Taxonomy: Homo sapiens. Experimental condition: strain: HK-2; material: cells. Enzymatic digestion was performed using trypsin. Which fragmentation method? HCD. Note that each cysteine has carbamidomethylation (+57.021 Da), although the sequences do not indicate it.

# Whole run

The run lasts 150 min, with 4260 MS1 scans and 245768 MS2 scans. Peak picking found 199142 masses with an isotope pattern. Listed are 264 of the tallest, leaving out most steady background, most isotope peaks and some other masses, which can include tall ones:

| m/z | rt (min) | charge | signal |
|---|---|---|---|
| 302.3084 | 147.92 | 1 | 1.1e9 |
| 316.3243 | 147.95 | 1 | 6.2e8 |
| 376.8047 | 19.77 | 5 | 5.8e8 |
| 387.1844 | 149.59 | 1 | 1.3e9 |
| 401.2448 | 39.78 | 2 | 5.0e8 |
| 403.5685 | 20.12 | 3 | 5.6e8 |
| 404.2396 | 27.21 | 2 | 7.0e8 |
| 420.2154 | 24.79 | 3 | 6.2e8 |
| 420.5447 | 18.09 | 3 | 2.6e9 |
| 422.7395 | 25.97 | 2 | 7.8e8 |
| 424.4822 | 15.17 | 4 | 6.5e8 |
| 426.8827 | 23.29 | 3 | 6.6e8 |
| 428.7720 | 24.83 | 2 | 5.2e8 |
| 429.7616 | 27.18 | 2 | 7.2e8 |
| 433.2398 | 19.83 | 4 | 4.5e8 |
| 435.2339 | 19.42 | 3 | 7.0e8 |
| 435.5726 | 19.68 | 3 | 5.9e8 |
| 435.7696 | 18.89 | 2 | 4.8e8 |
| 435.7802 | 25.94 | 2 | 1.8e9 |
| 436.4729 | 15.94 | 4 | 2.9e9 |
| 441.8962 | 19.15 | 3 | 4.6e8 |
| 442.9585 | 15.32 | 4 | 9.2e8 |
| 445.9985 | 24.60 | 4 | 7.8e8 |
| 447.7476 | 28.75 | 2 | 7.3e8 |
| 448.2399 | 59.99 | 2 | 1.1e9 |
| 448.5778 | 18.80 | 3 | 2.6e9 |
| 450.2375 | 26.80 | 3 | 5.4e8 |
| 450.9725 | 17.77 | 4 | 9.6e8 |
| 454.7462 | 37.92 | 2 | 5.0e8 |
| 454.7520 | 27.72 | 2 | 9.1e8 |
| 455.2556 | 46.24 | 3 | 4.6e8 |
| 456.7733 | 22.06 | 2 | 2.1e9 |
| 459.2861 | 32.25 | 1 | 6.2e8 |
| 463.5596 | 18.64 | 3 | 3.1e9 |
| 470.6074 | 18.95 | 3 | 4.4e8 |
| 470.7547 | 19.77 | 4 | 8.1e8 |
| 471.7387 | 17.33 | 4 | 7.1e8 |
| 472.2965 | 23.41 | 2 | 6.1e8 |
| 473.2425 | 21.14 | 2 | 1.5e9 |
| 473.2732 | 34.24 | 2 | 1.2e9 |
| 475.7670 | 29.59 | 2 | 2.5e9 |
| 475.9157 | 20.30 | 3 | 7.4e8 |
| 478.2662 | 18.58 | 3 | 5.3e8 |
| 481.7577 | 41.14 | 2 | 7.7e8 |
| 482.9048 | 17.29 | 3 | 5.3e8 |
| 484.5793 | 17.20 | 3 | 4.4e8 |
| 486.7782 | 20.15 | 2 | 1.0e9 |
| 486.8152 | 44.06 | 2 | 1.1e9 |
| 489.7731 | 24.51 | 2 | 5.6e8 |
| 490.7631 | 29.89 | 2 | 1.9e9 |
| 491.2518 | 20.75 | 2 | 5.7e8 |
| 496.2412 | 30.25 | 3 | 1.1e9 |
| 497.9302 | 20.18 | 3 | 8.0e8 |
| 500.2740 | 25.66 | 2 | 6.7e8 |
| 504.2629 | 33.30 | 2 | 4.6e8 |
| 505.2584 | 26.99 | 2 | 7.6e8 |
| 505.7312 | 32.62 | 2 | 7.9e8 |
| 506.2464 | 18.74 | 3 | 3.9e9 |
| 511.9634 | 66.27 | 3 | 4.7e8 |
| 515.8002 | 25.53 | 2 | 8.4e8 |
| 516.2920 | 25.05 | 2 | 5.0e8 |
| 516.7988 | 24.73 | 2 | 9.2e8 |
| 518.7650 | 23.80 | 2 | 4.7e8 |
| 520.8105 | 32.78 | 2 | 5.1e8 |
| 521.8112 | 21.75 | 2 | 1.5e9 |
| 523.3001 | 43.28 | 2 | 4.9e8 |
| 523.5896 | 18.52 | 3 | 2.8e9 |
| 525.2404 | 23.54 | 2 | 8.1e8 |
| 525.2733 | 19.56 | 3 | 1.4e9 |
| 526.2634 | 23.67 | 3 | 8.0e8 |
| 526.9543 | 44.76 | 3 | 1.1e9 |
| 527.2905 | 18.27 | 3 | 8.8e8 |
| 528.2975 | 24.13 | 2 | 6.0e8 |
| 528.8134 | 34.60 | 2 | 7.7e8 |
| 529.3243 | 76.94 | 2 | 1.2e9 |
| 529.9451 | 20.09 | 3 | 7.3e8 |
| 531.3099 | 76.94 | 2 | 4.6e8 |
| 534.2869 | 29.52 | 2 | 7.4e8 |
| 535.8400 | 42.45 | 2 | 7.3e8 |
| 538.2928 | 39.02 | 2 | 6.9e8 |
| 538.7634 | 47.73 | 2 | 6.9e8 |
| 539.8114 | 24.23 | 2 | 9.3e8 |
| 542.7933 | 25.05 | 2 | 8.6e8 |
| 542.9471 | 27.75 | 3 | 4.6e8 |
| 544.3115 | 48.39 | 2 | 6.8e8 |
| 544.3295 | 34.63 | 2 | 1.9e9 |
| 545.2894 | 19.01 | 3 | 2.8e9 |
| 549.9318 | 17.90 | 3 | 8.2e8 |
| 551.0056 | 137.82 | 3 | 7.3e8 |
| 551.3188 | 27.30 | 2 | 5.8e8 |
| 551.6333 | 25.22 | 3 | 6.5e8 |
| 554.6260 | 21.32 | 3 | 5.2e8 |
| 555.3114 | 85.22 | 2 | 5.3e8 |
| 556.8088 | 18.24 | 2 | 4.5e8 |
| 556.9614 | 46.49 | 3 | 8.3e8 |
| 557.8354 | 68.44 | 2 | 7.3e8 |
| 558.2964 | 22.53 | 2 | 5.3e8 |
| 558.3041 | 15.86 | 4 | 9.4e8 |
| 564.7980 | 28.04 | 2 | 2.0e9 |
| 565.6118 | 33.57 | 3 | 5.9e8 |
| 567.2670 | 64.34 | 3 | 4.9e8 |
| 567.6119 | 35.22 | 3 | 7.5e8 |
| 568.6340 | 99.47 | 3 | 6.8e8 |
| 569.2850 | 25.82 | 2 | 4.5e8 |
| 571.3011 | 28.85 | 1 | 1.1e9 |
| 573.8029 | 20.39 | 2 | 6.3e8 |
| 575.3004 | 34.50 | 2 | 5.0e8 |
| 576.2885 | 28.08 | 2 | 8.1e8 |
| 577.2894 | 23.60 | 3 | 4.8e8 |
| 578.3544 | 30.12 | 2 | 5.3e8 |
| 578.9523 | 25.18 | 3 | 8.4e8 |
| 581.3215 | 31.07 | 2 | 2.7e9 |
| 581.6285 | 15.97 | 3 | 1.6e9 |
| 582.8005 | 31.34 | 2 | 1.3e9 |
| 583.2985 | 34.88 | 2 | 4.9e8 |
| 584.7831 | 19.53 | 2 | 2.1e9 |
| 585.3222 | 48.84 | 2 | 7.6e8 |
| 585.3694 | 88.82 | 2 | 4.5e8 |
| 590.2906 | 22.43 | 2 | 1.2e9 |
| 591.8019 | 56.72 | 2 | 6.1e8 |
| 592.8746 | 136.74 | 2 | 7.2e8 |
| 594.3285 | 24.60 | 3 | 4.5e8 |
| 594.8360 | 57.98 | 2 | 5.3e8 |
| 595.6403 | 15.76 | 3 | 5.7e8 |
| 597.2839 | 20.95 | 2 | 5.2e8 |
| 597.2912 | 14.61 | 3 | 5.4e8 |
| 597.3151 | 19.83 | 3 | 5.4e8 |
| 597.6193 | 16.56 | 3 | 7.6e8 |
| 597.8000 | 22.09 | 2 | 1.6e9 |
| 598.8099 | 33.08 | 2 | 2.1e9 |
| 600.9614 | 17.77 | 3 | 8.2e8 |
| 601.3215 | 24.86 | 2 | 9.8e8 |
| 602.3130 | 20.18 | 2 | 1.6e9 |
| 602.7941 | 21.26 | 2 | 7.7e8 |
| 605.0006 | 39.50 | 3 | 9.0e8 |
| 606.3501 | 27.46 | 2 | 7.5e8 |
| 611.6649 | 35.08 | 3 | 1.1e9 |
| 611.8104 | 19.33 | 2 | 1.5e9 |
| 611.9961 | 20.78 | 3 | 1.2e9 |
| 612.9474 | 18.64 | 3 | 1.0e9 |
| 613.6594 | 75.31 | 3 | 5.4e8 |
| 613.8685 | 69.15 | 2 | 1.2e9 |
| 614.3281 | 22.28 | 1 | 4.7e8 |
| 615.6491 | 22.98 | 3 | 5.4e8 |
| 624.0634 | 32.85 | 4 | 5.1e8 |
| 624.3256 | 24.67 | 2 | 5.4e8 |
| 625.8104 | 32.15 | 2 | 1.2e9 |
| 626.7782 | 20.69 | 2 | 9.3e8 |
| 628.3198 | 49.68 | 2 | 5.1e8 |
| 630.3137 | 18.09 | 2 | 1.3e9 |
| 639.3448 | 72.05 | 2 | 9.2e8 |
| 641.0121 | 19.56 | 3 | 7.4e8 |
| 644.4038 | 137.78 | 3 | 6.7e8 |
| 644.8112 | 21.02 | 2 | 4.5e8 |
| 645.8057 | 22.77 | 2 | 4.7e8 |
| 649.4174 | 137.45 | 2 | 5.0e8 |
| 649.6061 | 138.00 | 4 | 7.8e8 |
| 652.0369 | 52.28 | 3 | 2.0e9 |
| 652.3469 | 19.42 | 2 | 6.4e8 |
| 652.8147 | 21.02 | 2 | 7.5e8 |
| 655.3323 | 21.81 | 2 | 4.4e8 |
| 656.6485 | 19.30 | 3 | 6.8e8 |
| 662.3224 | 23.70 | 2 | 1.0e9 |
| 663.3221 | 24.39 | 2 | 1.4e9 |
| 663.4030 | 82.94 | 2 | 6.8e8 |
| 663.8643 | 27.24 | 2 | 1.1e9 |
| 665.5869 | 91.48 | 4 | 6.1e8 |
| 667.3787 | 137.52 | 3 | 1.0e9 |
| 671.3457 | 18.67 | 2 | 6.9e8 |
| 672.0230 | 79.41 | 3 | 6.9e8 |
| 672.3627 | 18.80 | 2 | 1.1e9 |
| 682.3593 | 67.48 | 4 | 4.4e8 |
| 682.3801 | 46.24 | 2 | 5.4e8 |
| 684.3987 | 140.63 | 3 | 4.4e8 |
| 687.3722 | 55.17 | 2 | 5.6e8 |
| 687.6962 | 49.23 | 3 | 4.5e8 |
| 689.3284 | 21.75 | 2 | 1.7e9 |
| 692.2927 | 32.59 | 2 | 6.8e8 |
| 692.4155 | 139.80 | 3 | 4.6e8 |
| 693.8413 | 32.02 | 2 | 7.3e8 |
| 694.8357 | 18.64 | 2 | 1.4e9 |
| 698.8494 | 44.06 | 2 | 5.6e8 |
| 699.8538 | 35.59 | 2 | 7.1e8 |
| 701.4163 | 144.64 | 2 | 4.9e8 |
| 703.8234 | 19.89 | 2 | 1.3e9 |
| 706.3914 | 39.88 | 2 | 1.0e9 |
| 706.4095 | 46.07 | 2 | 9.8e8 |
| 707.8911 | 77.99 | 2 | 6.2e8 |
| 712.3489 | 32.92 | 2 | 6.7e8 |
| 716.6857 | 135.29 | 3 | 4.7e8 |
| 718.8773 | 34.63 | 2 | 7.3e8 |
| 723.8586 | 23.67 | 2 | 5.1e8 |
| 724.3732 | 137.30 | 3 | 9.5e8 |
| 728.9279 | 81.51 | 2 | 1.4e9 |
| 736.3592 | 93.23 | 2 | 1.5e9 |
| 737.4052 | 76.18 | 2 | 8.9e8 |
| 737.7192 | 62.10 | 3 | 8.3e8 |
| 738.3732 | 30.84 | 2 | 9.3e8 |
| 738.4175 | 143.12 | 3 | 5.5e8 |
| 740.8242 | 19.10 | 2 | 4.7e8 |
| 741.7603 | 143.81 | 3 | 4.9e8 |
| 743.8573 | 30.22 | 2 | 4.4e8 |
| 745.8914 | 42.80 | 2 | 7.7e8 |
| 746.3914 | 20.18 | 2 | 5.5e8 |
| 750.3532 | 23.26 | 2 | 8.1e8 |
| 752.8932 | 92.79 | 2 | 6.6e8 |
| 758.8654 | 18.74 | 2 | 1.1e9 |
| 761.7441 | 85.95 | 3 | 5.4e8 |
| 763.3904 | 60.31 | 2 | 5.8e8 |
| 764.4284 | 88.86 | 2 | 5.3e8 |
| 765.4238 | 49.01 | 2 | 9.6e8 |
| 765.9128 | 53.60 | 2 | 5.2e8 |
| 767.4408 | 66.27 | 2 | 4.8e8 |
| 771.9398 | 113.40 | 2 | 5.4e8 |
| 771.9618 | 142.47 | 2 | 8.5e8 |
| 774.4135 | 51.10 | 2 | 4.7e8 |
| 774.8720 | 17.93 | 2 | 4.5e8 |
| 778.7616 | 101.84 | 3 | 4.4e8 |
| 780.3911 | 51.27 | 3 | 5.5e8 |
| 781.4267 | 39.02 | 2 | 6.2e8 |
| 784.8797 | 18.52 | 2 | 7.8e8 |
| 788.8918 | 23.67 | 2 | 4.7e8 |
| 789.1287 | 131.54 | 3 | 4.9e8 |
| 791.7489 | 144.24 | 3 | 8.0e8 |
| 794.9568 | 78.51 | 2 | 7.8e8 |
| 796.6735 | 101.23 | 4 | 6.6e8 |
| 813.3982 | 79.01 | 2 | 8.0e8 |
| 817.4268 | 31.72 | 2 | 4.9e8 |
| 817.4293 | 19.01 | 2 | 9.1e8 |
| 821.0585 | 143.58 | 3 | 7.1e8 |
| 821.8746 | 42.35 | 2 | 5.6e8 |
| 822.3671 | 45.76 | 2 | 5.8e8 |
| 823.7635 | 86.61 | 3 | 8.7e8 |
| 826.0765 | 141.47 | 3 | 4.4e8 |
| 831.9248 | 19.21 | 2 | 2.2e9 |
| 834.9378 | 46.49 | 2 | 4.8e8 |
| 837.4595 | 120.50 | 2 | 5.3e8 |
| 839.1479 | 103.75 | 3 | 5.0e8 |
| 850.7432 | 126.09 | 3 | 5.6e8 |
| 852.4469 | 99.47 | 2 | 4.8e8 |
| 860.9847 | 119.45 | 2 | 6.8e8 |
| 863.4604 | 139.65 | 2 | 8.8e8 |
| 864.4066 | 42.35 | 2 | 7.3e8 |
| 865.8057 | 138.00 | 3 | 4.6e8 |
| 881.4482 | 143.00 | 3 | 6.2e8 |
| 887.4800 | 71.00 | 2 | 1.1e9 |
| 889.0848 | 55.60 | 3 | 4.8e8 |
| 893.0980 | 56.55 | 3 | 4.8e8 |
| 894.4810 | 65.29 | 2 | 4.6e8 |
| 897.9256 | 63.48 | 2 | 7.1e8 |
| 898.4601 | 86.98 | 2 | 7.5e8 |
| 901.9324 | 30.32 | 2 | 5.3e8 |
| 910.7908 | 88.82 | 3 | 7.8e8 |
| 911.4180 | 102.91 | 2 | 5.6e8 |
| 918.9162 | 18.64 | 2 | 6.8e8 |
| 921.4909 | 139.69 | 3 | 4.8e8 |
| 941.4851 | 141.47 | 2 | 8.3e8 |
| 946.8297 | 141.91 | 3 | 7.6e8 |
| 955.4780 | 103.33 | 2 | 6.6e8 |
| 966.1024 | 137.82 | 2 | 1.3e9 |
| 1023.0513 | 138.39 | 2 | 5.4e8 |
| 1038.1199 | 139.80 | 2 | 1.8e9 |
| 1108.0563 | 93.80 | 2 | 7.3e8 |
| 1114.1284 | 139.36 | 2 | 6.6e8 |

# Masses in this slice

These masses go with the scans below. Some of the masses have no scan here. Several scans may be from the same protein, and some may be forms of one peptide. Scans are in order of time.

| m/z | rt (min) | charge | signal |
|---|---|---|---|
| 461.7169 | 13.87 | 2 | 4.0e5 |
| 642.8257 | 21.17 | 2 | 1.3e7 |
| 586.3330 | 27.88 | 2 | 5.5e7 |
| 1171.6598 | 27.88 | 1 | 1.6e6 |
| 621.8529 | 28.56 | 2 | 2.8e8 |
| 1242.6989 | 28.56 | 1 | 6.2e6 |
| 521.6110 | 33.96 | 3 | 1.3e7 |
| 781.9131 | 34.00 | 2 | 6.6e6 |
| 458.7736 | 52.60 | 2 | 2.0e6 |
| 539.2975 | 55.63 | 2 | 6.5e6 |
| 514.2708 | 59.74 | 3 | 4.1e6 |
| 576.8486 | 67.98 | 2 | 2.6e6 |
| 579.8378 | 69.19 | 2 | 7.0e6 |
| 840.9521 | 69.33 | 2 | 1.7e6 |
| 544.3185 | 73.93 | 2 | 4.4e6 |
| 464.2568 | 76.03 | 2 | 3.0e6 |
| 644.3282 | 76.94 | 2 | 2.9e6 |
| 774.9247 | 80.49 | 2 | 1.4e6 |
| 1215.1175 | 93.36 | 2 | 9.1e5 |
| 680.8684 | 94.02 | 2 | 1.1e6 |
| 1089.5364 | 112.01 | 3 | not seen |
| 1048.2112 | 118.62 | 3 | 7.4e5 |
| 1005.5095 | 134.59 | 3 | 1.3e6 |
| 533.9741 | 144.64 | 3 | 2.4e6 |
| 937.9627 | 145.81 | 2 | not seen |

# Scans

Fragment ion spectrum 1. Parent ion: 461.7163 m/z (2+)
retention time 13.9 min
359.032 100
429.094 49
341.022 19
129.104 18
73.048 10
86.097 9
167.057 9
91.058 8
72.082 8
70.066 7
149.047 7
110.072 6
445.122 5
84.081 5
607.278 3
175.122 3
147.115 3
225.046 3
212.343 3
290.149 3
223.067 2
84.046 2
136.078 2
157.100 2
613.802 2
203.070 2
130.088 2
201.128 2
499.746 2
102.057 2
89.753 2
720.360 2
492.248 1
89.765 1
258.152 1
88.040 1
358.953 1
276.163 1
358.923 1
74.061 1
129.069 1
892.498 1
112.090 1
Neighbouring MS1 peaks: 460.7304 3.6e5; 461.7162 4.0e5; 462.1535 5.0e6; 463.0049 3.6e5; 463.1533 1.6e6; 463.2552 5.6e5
Top candidate: SDLDSETR
Probability correct: 85%
Not ruled out: none
From: Nuclear migration protein nudC (NUDC, Q9Y266)
Fragment annotation: 86.10: Imm-L/I, 607.28: y5, 175.12: y1, 84.05: Imm-E-H2O, 203.07: b2, 102.06: Imm-E, 720.36: y6, 492.25: y4, 88.04: Imm-D, 74.06: Imm-T, 112.09: Imm-R-NH3

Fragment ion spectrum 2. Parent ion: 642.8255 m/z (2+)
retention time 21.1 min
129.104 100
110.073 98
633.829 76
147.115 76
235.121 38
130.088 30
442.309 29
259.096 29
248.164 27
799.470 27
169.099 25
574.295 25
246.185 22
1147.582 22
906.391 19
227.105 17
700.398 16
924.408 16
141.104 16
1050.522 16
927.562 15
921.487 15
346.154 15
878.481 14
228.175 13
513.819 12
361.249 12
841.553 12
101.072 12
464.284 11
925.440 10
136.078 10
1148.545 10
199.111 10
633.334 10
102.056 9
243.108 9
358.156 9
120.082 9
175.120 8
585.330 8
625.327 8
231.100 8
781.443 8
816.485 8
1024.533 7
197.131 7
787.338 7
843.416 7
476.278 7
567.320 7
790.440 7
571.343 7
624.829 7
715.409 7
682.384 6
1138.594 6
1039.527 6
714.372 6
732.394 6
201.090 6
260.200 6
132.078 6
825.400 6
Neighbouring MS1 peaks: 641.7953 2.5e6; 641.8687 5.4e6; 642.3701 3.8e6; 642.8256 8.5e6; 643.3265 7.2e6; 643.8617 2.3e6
Top candidate: HPEMSNLDLTK
Probability correct: 99%
Not ruled out: none
From: Nucleolar transcription factor 1 (UBTF, P17480)
Fragment annotation: 129.10: y1-H2O, 110.07: Imm-H, 147.12: y1, 235.12: b2, 130.09: y1-NH3, 248.16: y2, 574.30: y10^2+, 1147.58: y10, 906.39: b8-H2O, 924.41: b8, 1050.52: y9, 921.49: y8, 346.15: b3-H2O, 361.25: y3, 102.06: Imm-E, 476.28: y4, 790.44: y7

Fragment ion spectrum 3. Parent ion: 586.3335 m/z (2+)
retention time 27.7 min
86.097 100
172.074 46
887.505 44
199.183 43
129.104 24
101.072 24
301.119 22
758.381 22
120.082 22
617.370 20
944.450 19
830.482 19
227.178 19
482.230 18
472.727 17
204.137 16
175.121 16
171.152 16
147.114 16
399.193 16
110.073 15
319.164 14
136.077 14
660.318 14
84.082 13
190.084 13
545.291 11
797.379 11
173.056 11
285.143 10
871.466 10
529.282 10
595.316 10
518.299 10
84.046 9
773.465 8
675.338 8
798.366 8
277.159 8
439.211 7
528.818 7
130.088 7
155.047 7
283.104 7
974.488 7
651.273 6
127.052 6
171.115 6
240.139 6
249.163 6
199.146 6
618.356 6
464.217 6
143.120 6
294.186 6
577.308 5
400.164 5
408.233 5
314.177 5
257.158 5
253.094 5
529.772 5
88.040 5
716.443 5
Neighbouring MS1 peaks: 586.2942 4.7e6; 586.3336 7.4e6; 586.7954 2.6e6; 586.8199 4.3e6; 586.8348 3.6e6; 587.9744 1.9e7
Top candidate: GNLGGGVVTIER
Probability correct: 99%
Not ruled out: none
From: Large ribosomal subunit protein eL22 (RPL22, P35268)
Fragment annotation: 86.10: Imm-L/I, 172.07: b2, 887.51: y9, 617.37: y5, 830.48: y8, 175.12: y1, 518.30: y4, 84.05: Imm-E-H2O, 773.47: y7, 155.05: b2-NH3, 716.44: y6

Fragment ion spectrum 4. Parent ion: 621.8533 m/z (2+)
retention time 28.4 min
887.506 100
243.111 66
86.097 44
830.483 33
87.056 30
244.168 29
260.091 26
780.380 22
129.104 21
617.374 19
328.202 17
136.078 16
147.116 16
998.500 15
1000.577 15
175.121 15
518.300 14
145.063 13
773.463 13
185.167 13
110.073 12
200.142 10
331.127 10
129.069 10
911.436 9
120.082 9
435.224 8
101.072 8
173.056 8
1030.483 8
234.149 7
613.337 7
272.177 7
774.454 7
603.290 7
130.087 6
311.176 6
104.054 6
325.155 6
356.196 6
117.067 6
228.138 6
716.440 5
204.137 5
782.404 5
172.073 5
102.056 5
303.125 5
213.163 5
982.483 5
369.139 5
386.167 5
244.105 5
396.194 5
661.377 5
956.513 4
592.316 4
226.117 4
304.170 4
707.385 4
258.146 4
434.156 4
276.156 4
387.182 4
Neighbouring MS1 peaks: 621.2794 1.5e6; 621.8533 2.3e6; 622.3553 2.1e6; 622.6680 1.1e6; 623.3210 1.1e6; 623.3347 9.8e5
Against scan 3, the neutral mass is about 71.04 Da heavier. Shared peaks include scan 3's y1, y4, y5, y6, y7, y8 and y9. Shifted by that mass: scan 3's b2 to 243.11 (b3 here).
Top candidate: AGNLGGGVVTIER
Probability correct: 99%
Not ruled out: none
From: Large ribosomal subunit protein eL22 (RPL22, P35268)
Fragment annotation: 887.51: y9, 243.11: b3, 86.10: Imm-L/I, 830.48: y8, 87.06: Imm-N, 617.37: y5, 328.20: a4, 175.12: y1, 518.30: y4, 773.46: y7, 200.14: internal-NL-CO, 129.07: b2, 101.07: a2, 613.34: p-NH3^2+, 356.20: b4, 228.14: internal-NL, 716.44: y6, 172.07: internal-GN, 102.06: Imm-E, 396.19: b5-NH3
Looks chimeric with: SGDAMGMNMISK (2+, m/z 621.28): 145.06: b2, 147.12: y1, 234.15: y2, 260.09: b3, 331.13: b4, 592.32: y5, 780.38: y7

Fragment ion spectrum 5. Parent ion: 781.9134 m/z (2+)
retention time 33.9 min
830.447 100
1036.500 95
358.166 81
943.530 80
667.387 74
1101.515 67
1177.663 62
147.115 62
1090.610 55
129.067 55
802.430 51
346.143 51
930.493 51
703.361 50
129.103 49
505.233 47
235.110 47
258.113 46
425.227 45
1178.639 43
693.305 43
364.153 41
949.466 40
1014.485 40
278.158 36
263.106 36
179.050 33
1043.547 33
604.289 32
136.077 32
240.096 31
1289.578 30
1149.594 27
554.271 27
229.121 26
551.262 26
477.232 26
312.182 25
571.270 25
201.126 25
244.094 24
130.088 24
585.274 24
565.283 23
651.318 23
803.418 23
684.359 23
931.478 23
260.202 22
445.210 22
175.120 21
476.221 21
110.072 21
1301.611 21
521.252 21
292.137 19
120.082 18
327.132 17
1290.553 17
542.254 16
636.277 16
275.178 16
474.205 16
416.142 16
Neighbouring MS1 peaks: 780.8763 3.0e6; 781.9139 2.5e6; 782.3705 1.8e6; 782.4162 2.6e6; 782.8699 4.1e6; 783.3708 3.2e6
Top candidate: GAEQSFLYGNHVLK
Probability correct: 98%
Not ruled out: none
From: 60S ribosome subunit biogenesis protein NIP7 homolog (NIP7, Q9Y221)
Fragment annotation: 830.45: y7, 943.53: y8, 667.39: y6, 1177.66: y10, 147.12: y1, 1090.61: y9, 129.07: b2, 129.10: y1-H2O, 258.11: b3, 136.08: Imm-Y, 240.10: b3-H2O, 130.09: y1-NH3, 260.20: y2, 110.07: Imm-H, 120.08: Imm-F

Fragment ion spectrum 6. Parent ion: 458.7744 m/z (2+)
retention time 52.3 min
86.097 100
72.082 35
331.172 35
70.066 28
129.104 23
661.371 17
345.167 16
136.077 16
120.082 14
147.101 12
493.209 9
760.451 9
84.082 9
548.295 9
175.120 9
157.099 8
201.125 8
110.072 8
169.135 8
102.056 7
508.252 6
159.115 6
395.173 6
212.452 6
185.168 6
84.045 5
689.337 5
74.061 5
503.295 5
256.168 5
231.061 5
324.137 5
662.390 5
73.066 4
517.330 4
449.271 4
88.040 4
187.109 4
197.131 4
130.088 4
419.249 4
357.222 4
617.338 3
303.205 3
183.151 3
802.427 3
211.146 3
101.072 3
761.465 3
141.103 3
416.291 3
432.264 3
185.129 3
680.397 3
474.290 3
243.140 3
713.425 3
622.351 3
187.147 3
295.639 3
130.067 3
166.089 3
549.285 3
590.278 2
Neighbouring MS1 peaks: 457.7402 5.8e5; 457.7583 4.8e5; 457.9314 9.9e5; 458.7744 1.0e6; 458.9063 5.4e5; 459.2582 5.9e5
Top candidate: GVVLEMIR
Probability correct: 50%
Not ruled out: none
From: RuvB-like 2 (RUVBL2, Q9Y230), if the peptide is right
Fragment annotation: 86.10: Imm-L/I, 72.08: Imm-V, 129.10: a2, 661.37: y5, 760.45: y6, 548.30: y4, 175.12: y1, 157.10: b2, 102.06: Imm-E, 84.05: Imm-E-H2O, 256.17: b3, 419.25: y3

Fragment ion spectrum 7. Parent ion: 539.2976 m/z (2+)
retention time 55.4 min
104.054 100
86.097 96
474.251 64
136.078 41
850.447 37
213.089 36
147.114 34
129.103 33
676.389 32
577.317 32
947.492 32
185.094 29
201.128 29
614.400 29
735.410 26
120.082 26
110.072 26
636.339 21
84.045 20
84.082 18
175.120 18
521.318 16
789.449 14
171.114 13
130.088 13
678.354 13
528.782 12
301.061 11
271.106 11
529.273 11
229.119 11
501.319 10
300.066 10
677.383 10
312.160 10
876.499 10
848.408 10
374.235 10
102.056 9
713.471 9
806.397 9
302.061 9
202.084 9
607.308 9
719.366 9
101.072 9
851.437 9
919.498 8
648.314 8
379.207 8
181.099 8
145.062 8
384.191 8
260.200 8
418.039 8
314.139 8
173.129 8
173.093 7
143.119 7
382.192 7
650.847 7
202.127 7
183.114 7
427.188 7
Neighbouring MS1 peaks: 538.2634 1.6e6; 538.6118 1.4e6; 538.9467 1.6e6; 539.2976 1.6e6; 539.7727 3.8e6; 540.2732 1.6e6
Top candidate: SGGSLVSMLAR
Probability correct: 85%
Not ruled out: none
From: 6-phosphogluconolactonase (PGLS, O95336)
Fragment annotation: 104.05: Imm-M, 86.10: Imm-L/I, 676.39: y6, 577.32: y5, 175.12: y1, 271.11: b4-H2O, 876.50: y8, 202.08: b3, 145.06: b2, 384.19: b5-H2O

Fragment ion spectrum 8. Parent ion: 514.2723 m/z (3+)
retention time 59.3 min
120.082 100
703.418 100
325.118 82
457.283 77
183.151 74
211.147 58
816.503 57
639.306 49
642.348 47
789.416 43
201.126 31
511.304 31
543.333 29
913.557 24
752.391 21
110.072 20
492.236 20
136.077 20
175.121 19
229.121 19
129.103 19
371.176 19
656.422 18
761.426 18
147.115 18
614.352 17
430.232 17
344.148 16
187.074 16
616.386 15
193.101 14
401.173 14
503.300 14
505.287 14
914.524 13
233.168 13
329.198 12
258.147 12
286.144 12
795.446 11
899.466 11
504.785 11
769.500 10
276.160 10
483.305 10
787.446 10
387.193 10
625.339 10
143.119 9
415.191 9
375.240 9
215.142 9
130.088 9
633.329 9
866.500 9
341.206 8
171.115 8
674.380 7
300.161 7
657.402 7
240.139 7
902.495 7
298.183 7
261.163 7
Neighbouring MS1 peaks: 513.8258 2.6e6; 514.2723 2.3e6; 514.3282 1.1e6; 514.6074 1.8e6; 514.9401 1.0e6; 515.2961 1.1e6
Top candidate: RPVSAMFIFSEEK
Probability correct: 99%
Not ruled out: none
From: Nucleolar transcription factor 1 (UBTF, P17480)
Fragment annotation: 120.08: Imm-F, 639.31: y5, 642.35: b6, 789.42: b7, 511.30: b5, 752.39: y6, 492.24: y4, 129.10: y1-H2O, 761.43: a7, 147.12: y1, 614.35: a6, 258.15: y2-H2O, 899.47: y7, 276.16: y2, 387.19: y3-H2O, 130.09: y1-NH3, 633.33: b11^2+, 902.50: b8

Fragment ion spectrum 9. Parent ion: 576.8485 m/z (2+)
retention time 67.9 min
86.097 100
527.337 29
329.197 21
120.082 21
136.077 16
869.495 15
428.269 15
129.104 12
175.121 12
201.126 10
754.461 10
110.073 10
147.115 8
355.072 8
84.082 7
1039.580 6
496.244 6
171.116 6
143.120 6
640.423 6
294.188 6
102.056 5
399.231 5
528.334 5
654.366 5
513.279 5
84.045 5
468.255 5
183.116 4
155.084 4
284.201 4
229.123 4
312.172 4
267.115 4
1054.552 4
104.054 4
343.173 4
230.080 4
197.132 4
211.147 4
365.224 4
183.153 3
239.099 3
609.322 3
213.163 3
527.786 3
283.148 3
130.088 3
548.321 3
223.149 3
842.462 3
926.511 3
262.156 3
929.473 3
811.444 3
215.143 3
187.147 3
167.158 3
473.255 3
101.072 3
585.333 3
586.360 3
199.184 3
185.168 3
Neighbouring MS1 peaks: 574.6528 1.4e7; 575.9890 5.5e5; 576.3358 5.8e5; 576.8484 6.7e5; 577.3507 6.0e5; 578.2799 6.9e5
Top candidate: IGIDNLVVPGR
Probability correct: 99%
Not ruled out: none
From: FERM, ARHGEF and pleckstrin domain-containing protein 1 (FARP1, Q9Y4F1)
Fragment annotation: 86.10: Imm-L/I, 527.34: y5, 329.20: y3, 869.50: y8, 428.27: y4, 175.12: y1, 201.13: internal-ID-CO, 754.46: y7, 1039.58: y10, 496.24: b5-NH3, 171.12: b2, 143.12: a2, 640.42: y6, 399.23: b4, 513.28: b5, 155.08: internal-PG, 284.20: b3, 229.12: internal-ID, 312.17: y3-NH3, 230.08: internal-DN, 197.13: internal-VP, 609.32: b6-NH3, 213.16: internal-LV, 185.17: internal-LV-CO

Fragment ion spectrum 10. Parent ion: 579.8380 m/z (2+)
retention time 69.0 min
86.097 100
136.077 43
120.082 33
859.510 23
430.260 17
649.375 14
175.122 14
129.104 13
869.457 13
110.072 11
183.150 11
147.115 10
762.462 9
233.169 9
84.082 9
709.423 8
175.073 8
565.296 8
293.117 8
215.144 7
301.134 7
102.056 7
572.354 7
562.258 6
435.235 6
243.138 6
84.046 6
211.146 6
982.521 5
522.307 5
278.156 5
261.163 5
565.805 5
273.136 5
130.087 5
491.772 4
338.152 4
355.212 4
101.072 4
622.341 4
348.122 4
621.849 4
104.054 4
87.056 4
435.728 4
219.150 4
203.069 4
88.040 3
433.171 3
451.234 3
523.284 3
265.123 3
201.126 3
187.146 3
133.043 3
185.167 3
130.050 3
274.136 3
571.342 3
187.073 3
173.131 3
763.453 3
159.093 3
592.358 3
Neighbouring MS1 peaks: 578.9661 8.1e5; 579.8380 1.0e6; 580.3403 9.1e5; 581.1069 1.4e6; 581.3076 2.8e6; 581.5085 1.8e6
Top candidate: ADIPLGFGVAAK
Probability correct: 85%
Not ruled out: none
From: 60S ribosome subunit biogenesis protein NIP7 homolog (NIP7, Q9Y221)
Fragment annotation: 86.10: Imm-L/I, 120.08: Imm-F, 859.51: y9, 430.26: y9^2+, 649.38: y7, 129.10: y1-H2O, 147.12: y1, 762.46: y8, 84.08: Imm-K-NH3, 130.09: y1-NH3, 88.04: Imm-D, 201.13: y2-NH3, 187.07: b2, 592.36: y6

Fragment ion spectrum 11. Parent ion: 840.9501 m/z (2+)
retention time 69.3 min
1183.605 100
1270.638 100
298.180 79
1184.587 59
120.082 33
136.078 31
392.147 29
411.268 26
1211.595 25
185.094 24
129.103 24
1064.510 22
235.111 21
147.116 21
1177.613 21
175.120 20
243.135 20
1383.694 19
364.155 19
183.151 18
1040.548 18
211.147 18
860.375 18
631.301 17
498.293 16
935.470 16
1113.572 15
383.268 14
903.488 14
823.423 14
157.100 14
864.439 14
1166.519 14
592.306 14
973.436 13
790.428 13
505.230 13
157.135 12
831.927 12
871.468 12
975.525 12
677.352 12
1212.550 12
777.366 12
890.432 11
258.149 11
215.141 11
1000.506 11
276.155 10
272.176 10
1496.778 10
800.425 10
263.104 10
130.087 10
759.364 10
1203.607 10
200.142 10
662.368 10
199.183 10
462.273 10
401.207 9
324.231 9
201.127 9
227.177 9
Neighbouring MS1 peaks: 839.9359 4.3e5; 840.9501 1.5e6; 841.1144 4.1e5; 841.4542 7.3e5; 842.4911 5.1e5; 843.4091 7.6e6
Top candidate: SPLISPLLNDQACPR
Probability correct: 99%
Not ruled out: none
From: FERM, ARHGEF and pleckstrin domain-containing protein 1 (FARP1, Q9Y4F1)
Fragment annotation: 1183.61: y10, 1270.64: y11, 298.18: b3, 411.27: b4, 185.09: b2, 175.12: y1, 1383.69: y12, 860.38: y7, 631.30: y5, 498.29: b5, 383.27: a4, 157.10: a2, 592.31: y10^2+, 973.44: y8, 831.93: p-H2O^2+, 272.18: y2, 1496.78: y13, 324.23: internal-PLI

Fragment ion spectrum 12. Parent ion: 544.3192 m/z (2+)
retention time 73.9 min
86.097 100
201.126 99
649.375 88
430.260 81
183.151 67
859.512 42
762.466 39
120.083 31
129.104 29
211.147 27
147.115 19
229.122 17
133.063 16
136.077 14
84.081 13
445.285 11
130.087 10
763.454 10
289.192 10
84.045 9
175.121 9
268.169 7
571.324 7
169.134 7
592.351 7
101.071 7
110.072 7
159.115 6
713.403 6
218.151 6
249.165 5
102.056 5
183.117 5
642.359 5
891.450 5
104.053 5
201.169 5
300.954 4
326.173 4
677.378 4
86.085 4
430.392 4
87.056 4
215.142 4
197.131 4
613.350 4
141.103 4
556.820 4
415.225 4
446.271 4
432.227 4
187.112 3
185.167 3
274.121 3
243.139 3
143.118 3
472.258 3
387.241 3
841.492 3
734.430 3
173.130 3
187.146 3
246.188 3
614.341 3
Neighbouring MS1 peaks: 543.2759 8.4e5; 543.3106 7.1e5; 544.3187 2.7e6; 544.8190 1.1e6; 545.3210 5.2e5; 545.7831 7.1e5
Compared with scan 10, this peptide measures about 71.04 Da lighter. Recurring here: that scan's y1, y6, y7, y8, y9 and y9^2+.
Top candidate: DIPLGFGVAAK
Probability correct: 99%
Not ruled out: none
From: 60S ribosome subunit biogenesis protein NIP7 homolog (NIP7, Q9Y221)
Fragment annotation: 86.10: Imm-L/I, 201.13: a2, 649.38: y7, 430.26: y9^2+, 183.15: internal-IP-CO, 859.51: y9, 762.47: y8, 120.08: Imm-F, 129.10: y1-H2O, 211.15: internal-IP, 147.12: y1, 229.12: b2, 84.08: Imm-K-NH3, 445.29: y5, 130.09: y1-NH3, 289.19: y3, 268.17: internal-PLG, 592.35: y6, 218.15: y2, 326.17: b3, 472.26: internal-PLGFG

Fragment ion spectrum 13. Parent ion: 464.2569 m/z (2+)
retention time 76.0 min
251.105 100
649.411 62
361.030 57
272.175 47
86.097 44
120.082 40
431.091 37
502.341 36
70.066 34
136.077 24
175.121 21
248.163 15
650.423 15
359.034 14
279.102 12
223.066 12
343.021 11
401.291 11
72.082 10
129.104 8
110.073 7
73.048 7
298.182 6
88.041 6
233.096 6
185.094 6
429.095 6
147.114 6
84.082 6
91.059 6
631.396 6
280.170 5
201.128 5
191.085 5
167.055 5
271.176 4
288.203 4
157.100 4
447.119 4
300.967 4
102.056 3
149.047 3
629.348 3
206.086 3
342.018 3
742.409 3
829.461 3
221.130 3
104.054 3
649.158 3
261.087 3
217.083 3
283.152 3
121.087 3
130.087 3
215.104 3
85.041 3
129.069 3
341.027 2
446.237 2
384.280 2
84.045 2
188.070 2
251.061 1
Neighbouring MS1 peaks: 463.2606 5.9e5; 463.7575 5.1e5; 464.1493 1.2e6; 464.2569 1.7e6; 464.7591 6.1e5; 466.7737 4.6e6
Top candidate: DYFTLLR
Probability correct: 95%
Not ruled out: none
From: Ubiquitin carboxyl-terminal hydrolase 9X (USP9X, Q93008) (or a close relative)
Fragment annotation: 251.11: a2, 649.41: y5, 86.10: Imm-L/I, 120.08: Imm-F, 502.34: y4, 136.08: Imm-Y, 175.12: y1, 279.10: b2, 401.29: y3, 88.04: a1, 631.40: y5-H2O, 271.18: y2-NH3, 288.20: y2, 261.09: b2-H2O, 121.09: Imm-F isotope

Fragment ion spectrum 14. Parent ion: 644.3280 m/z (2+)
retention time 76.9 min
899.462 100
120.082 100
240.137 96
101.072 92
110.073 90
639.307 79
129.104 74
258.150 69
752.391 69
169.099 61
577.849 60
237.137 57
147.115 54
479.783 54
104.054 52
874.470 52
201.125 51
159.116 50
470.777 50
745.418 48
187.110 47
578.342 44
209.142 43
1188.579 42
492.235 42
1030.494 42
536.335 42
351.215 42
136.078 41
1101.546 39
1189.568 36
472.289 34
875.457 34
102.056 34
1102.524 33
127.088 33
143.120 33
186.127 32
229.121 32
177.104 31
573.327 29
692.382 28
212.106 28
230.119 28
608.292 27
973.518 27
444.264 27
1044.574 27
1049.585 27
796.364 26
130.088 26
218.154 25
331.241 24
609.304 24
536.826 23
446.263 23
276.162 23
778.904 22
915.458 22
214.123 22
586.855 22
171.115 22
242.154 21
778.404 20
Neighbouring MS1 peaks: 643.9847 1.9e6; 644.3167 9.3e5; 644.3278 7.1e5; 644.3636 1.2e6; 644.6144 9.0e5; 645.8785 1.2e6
Against scan 8, the neutral mass is about 253.15 Da lighter. Recurring here: that scan's y1, y2, y4, y5, y6 and y7. Moved by the same mass: scan 8's b5 to 258.15 (b3 here).
Top candidate: VSAMFIFSEEK
Probability correct: 99%
Not ruled out: none
From: Nucleolar transcription factor 1 (UBTF, P17480)
Fragment annotation: 899.46: y7, 120.08: Imm-F, 240.14: b3-H2O, 639.31: y5, 129.10: y1-H2O, 258.15: b3, 752.39: y6, 169.10: b2-H2O, 147.12: y1, 104.05: Imm-M, 159.12: a2, 187.11: b2, 1188.58: y10, 492.24: y4, 1030.49: y8, 1101.55: y9, 102.06: Imm-E, 130.09: y1-NH3, 276.16: y2, 778.40: b7-H2O

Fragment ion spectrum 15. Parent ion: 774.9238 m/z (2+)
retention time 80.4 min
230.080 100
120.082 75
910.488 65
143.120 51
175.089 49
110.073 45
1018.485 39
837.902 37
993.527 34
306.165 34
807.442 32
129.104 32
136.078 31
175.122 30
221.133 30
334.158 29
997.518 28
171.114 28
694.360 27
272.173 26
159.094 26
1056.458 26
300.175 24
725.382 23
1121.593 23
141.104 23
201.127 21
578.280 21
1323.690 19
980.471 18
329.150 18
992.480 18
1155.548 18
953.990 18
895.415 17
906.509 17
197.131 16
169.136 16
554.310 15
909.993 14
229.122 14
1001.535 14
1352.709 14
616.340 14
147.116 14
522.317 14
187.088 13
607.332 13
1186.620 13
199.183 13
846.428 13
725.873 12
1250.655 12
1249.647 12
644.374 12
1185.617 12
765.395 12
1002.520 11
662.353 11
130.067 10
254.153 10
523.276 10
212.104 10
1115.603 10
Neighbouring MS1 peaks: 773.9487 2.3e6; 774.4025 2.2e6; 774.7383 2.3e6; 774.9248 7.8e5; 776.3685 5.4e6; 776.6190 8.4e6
Top candidate: IWQQSVIGDYLAR
Probability correct: 99%
Not ruled out: none
From: Nucleolar transcription factor 1 (UBTF, P17480)
Fragment annotation: 993.53: y9, 807.44: y7, 136.08: Imm-Y, 175.12: y1, 694.36: y6, 272.17: a2, 159.09: Imm-W, 300.18: b2, 1121.59: y10, 906.51: y8, 616.34: y11-H2O^2+, 1250.66: y11 isotope, 1249.65: y11

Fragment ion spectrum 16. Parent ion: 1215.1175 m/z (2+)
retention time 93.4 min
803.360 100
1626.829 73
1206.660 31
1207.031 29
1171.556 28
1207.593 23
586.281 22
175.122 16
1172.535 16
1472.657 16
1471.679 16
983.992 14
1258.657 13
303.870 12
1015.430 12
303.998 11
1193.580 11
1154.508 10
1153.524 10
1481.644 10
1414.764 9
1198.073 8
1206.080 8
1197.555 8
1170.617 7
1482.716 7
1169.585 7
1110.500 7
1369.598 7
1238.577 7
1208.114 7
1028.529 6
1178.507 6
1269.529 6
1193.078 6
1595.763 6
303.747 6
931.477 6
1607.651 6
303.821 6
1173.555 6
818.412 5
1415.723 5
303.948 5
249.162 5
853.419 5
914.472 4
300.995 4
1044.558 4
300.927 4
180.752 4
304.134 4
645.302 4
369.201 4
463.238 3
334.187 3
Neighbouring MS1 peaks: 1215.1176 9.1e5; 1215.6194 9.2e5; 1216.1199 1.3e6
Top candidate: YIGENLQLLVDRPDGTYCFR
Probability correct: 90%
Not ruled out: none
From: 60S ribosome subunit biogenesis protein NIP7 homolog (NIP7, Q9Y221)
Fragment annotation: 803.36: y6, 1626.83: b14, 175.12: y1, 983.99: y16^2+, 1258.66: b11, 1015.43: y8, 1154.51: y9-NH3, 1153.52: y9-H2O, 1414.76: b12, 1206.08: p-H2O^2+, 1269.53: y10-NH3, 931.48: b8, 818.41: b7, 249.16: a2, 914.47: b8-NH3, 1044.56: b9

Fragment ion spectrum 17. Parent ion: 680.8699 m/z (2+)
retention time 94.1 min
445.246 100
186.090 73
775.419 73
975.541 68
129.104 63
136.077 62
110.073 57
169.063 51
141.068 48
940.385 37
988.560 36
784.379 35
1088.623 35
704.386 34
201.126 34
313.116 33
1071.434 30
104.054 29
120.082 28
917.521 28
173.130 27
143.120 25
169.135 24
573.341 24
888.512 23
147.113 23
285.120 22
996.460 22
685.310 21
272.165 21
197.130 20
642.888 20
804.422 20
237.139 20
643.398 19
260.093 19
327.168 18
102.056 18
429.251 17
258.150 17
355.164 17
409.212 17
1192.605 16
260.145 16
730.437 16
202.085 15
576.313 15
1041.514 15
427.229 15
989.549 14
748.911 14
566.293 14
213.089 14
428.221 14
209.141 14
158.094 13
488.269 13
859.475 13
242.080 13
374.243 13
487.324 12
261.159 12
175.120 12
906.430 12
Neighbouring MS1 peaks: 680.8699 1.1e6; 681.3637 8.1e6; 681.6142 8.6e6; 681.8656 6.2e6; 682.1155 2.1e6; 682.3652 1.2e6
Top candidate: DGSIALDIFGPQK
Probability correct: 90%
Not ruled out: none
From: Tyrosine-protein phosphatase non-receptor type 13 (PTPN13, Q12923)
Fragment annotation: 129.10: y1-H2O, 988.56: y9, 120.08: Imm-F, 917.52: y8, 147.11: y1, 804.42: y7, 260.09: b3, 429.25: y4, 258.15: y2-NH3, 355.16: b4-H2O, 576.31: y5, 242.08: b3-H2O

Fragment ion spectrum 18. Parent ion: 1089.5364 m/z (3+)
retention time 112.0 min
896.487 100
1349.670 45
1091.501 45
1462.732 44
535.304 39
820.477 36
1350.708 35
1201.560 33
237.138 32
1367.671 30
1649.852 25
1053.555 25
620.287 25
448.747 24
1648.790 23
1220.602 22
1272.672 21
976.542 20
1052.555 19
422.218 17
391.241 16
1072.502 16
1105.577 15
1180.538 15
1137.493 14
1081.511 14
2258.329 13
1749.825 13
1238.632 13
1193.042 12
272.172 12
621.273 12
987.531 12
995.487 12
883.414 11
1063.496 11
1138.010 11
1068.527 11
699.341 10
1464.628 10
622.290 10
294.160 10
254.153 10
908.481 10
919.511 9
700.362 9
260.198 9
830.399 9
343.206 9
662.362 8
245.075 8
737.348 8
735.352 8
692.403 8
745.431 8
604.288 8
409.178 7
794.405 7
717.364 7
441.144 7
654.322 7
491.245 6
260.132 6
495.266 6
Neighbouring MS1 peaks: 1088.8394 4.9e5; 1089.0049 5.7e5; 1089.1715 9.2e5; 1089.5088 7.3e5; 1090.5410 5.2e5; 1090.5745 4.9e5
Top candidate: VHGQLPLYGMTIEESEDEWGVPHCLTLR
Probability correct: 90%
Not ruled out: none
From: FERM, ARHGEF and pleckstrin domain-containing protein 1 (FARP1, Q9Y4F1)
Fragment annotation: 896.49: y7, 1349.67: y11-H2O, 535.30: b5, 237.14: b2, 1367.67: y11, 1053.56: y9 isotope, 448.75: y7^2+, 1052.56: y9, 422.22: b4, 1238.63: y10, 294.16: b3, 254.15: internal-GVP, 662.36: y5, 745.43: b7

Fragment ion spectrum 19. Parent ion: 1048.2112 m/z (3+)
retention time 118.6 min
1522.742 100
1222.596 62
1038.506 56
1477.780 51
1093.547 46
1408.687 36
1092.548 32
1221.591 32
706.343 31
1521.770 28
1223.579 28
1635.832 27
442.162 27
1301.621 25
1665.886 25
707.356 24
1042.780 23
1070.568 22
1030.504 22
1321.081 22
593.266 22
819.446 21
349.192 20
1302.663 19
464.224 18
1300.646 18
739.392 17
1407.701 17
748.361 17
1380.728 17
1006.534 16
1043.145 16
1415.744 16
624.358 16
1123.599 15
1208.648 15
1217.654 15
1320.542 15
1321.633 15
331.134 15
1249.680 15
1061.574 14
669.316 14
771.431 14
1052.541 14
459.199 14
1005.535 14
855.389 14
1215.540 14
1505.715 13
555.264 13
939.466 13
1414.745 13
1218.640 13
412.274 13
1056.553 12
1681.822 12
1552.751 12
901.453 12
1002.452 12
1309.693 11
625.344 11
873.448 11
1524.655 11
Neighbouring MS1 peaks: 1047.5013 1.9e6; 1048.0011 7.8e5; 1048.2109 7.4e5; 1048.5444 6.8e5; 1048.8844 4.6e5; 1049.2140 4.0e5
Top candidate: VLLDAVCNHLNLVEGDYFGLEFPDHKK
Probability correct: 60%
Not ruled out: none
From: FERM, ARHGEF and pleckstrin domain-containing protein 1 (FARP1, Q9Y4F1), if the peptide is right
Fragment annotation: 1070.57: y9, 748.36: y12^2+, 1380.73: y11, 624.36: y5, 1217.65: y10, 771.43: b7, 1052.54: y9-H2O, 412.27: y3, 1681.82: y14, 1552.75: y13, 873.45: b16-NH3^2+

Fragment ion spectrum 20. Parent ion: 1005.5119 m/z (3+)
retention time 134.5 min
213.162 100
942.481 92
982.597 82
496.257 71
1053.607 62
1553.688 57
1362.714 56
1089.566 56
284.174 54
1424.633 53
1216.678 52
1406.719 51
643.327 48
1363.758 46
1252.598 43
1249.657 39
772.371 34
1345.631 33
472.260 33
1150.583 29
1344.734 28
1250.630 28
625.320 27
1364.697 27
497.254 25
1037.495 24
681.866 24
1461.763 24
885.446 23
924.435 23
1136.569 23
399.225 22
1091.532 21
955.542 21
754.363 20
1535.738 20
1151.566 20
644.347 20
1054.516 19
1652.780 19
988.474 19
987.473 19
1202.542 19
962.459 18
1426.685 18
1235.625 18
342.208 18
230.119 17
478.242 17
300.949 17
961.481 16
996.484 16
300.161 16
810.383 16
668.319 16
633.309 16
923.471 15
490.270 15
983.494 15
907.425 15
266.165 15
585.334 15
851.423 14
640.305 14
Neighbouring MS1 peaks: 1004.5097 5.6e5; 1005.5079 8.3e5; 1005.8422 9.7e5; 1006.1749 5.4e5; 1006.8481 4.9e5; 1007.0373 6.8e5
Top candidate: VLLDAVCNHLNLVEGDYFGLEFPDHK
Probability correct: 99%
Not ruled out: none
From: FERM, ARHGEF and pleckstrin domain-containing protein 1 (FARP1, Q9Y4F1)
Fragment annotation: 213.16: b2, 942.48: y8, 496.26: y4, 1553.69: y13, 1362.71: b12, 284.17: y2, 1424.63: y12, 643.33: y5, 1252.60: y10, 1249.66: b11, 772.37: y6, 1344.73: b12-H2O, 625.32: b11^2+, 681.87: b12^2+, 1461.76: b13, 885.45: b8, 399.23: internal-LDAV, 754.36: y6-H2O, 1652.78: y14, 988.47: y17-NH3^2+, 1202.54: y20^2+, 478.24: y4-H2O

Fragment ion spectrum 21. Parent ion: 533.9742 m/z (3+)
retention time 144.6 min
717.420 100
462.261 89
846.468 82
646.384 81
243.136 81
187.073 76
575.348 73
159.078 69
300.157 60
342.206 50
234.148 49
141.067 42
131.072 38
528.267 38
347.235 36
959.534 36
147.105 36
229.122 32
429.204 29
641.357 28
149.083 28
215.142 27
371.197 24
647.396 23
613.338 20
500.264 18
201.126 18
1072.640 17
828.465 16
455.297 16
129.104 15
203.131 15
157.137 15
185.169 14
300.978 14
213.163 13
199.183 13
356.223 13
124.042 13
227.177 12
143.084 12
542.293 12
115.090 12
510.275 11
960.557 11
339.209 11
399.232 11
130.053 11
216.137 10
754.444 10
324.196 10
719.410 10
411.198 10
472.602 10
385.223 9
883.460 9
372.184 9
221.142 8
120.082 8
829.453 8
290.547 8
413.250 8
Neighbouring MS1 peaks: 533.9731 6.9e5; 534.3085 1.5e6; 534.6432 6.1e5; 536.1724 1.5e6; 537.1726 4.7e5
Top candidate: GELEVLLEAAIDLSK
Probability correct: 99%
Not ruled out: none
From: Ubiquitin carboxyl-terminal hydrolase 9X (USP9X, Q93008)
Fragment annotation: 717.42: y7, 462.26: y4, 846.47: y8, 646.38: y6, 243.14: internal-EL, 187.07: b2, 575.35: y5, 159.08: a2, 300.16: b3, 342.21: internal-LEV, 234.15: y2, 528.27: b5, 347.24: y3, 959.53: y9, 229.12: internal-EV, 429.20: b4, 641.36: b6, 215.14: internal-EL-CO, 371.20: internal-AAID, 201.13: internal-LS, 1072.64: y10, 828.47: y8-H2O, 129.10: y1-H2O, 185.17: internal-VL-CO, 213.16: internal-VL, 199.18: internal-LL-CO, 356.22: internal-LLE, 227.18: internal-LL, 143.08: internal-AA, 115.09: internal-AA-CO, 216.14: y2-H2O, 754.44: b7, 324.20: internal-LEV-H2O, 411.20: b4-H2O, 372.18: internal-ELE, 829.45: y8-NH3

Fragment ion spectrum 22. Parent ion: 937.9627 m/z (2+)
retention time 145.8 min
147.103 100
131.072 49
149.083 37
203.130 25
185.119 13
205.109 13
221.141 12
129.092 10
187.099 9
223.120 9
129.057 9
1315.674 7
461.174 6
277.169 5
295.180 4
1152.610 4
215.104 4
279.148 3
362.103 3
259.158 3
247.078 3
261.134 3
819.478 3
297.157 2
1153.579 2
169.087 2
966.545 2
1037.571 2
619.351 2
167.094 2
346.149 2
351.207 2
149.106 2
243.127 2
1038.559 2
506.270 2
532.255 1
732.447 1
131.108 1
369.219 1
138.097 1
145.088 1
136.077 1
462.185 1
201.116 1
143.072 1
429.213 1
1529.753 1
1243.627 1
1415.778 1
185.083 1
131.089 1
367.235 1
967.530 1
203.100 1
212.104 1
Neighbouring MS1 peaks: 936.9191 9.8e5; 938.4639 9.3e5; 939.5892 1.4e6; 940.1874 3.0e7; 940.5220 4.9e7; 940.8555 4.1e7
Top candidate: VDMDVYDAFSILDMLK
Probability correct: 90%
Not ruled out: none
From: UDP-glucose:glycoprotein glucosyltransferase 2 (UGGT2, Q9NYU1)
Fragment annotation: 1315.67: y11, 461.17: b4, 1152.61: y10, 215.10: b2, 819.48: y7, 966.55: y8, 1037.57: y9, 619.35: y5, 346.15: b3, 506.27: y4, 732.45: y6, 136.08: Imm-Y, 1529.75: y13

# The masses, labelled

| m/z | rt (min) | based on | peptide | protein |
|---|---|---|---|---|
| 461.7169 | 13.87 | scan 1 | SDLDSETR | NUDC |
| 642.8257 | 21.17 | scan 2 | HPEMSNLDLTK | UBTF |
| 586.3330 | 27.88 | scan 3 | GNLGGGVVTIER | RPL22 |
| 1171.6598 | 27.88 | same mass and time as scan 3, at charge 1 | GNLGGGVVTIER | RPL22 |
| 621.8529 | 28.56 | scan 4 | AGNLGGGVVTIER | RPL22 |
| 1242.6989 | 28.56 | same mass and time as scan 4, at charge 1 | AGNLGGGVVTIER | RPL22 |
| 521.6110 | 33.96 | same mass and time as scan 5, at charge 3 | GAEQSFLYGNHVLK | NIP7 |
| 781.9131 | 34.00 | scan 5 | GAEQSFLYGNHVLK | NIP7 |
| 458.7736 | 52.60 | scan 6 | GVVLEMIR (only a guess) | RUVBL2, if the peptide is right |
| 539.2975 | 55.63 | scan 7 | SGGSLVSMLAR | PGLS |
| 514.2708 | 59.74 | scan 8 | RPVSAMFIFSEEK | UBTF |
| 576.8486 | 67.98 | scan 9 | IGIDNLVVPGR | FARP1 |
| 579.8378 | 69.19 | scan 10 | ADIPLGFGVAAK | NIP7 |
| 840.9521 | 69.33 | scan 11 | SPLISPLLNDQACPR | FARP1 |
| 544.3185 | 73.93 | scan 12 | DIPLGFGVAAK | NIP7 |
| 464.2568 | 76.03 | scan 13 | DYFTLLR | USP9X (or a close relative) |
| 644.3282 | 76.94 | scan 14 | VSAMFIFSEEK | UBTF |
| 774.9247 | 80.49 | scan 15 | IWQQSVIGDYLAR | UBTF |
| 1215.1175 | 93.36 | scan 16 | YIGENLQLLVDRPDGTYCFR | NIP7 |
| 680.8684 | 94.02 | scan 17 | DGSIALDIFGPQK | PTPN13 |
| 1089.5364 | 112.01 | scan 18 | VHGQLPLYGMTIEESEDEWGVPHCLTLR | FARP1 |
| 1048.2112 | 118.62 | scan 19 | VLLDAVCNHLNLVEGDYFGLEFPDHKK (uncertain) | FARP1, if the peptide is right |
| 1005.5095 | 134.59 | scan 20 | VLLDAVCNHLNLVEGDYFGLEFPDHK | FARP1 |
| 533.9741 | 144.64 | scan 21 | GELEVLLEAAIDLSK | USP9X |
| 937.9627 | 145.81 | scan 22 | VDMDVYDAFSILDMLK | UGGT2 |

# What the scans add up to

- Scans 2, 8, 14 and 15: 4 peptides of Nucleolar transcription factor 1 (UBTF, P17480). These scans cover residues 134-144, 409-421 and 491-503 of its 764 residues.
- Scans 3 and 4: 2 peptides of Large ribosomal subunit protein eL22 (RPL22, P35268). These scans cover residues 53-65 of its 128 residues.
- Scans 5, 10, 12 and 16: 4 peptides of 60S ribosome subunit biogenesis protein NIP7 homolog (NIP7, Q9Y221). These scans cover residues 19-38, 102-115 and 137-148 of its 180 residues.
- Scans 9, 11, 18 and 20: 4 peptides of FERM, ARHGEF and pleckstrin domain-containing protein 1 (FARP1, Q9Y4F1). These scans cover residues 64-89, 510-524, 748-758 and 801-828 of its 1045 residues. Scan 19 may belong here too.
- Scans 13 and 21: 2 peptides of Ubiquitin carboxyl-terminal hydrolase 9X (USP9X, Q93008). These scans cover residues 92-106 and 1374-1380 of its 2554 residues. 1 of the peptides could also come from a close relative.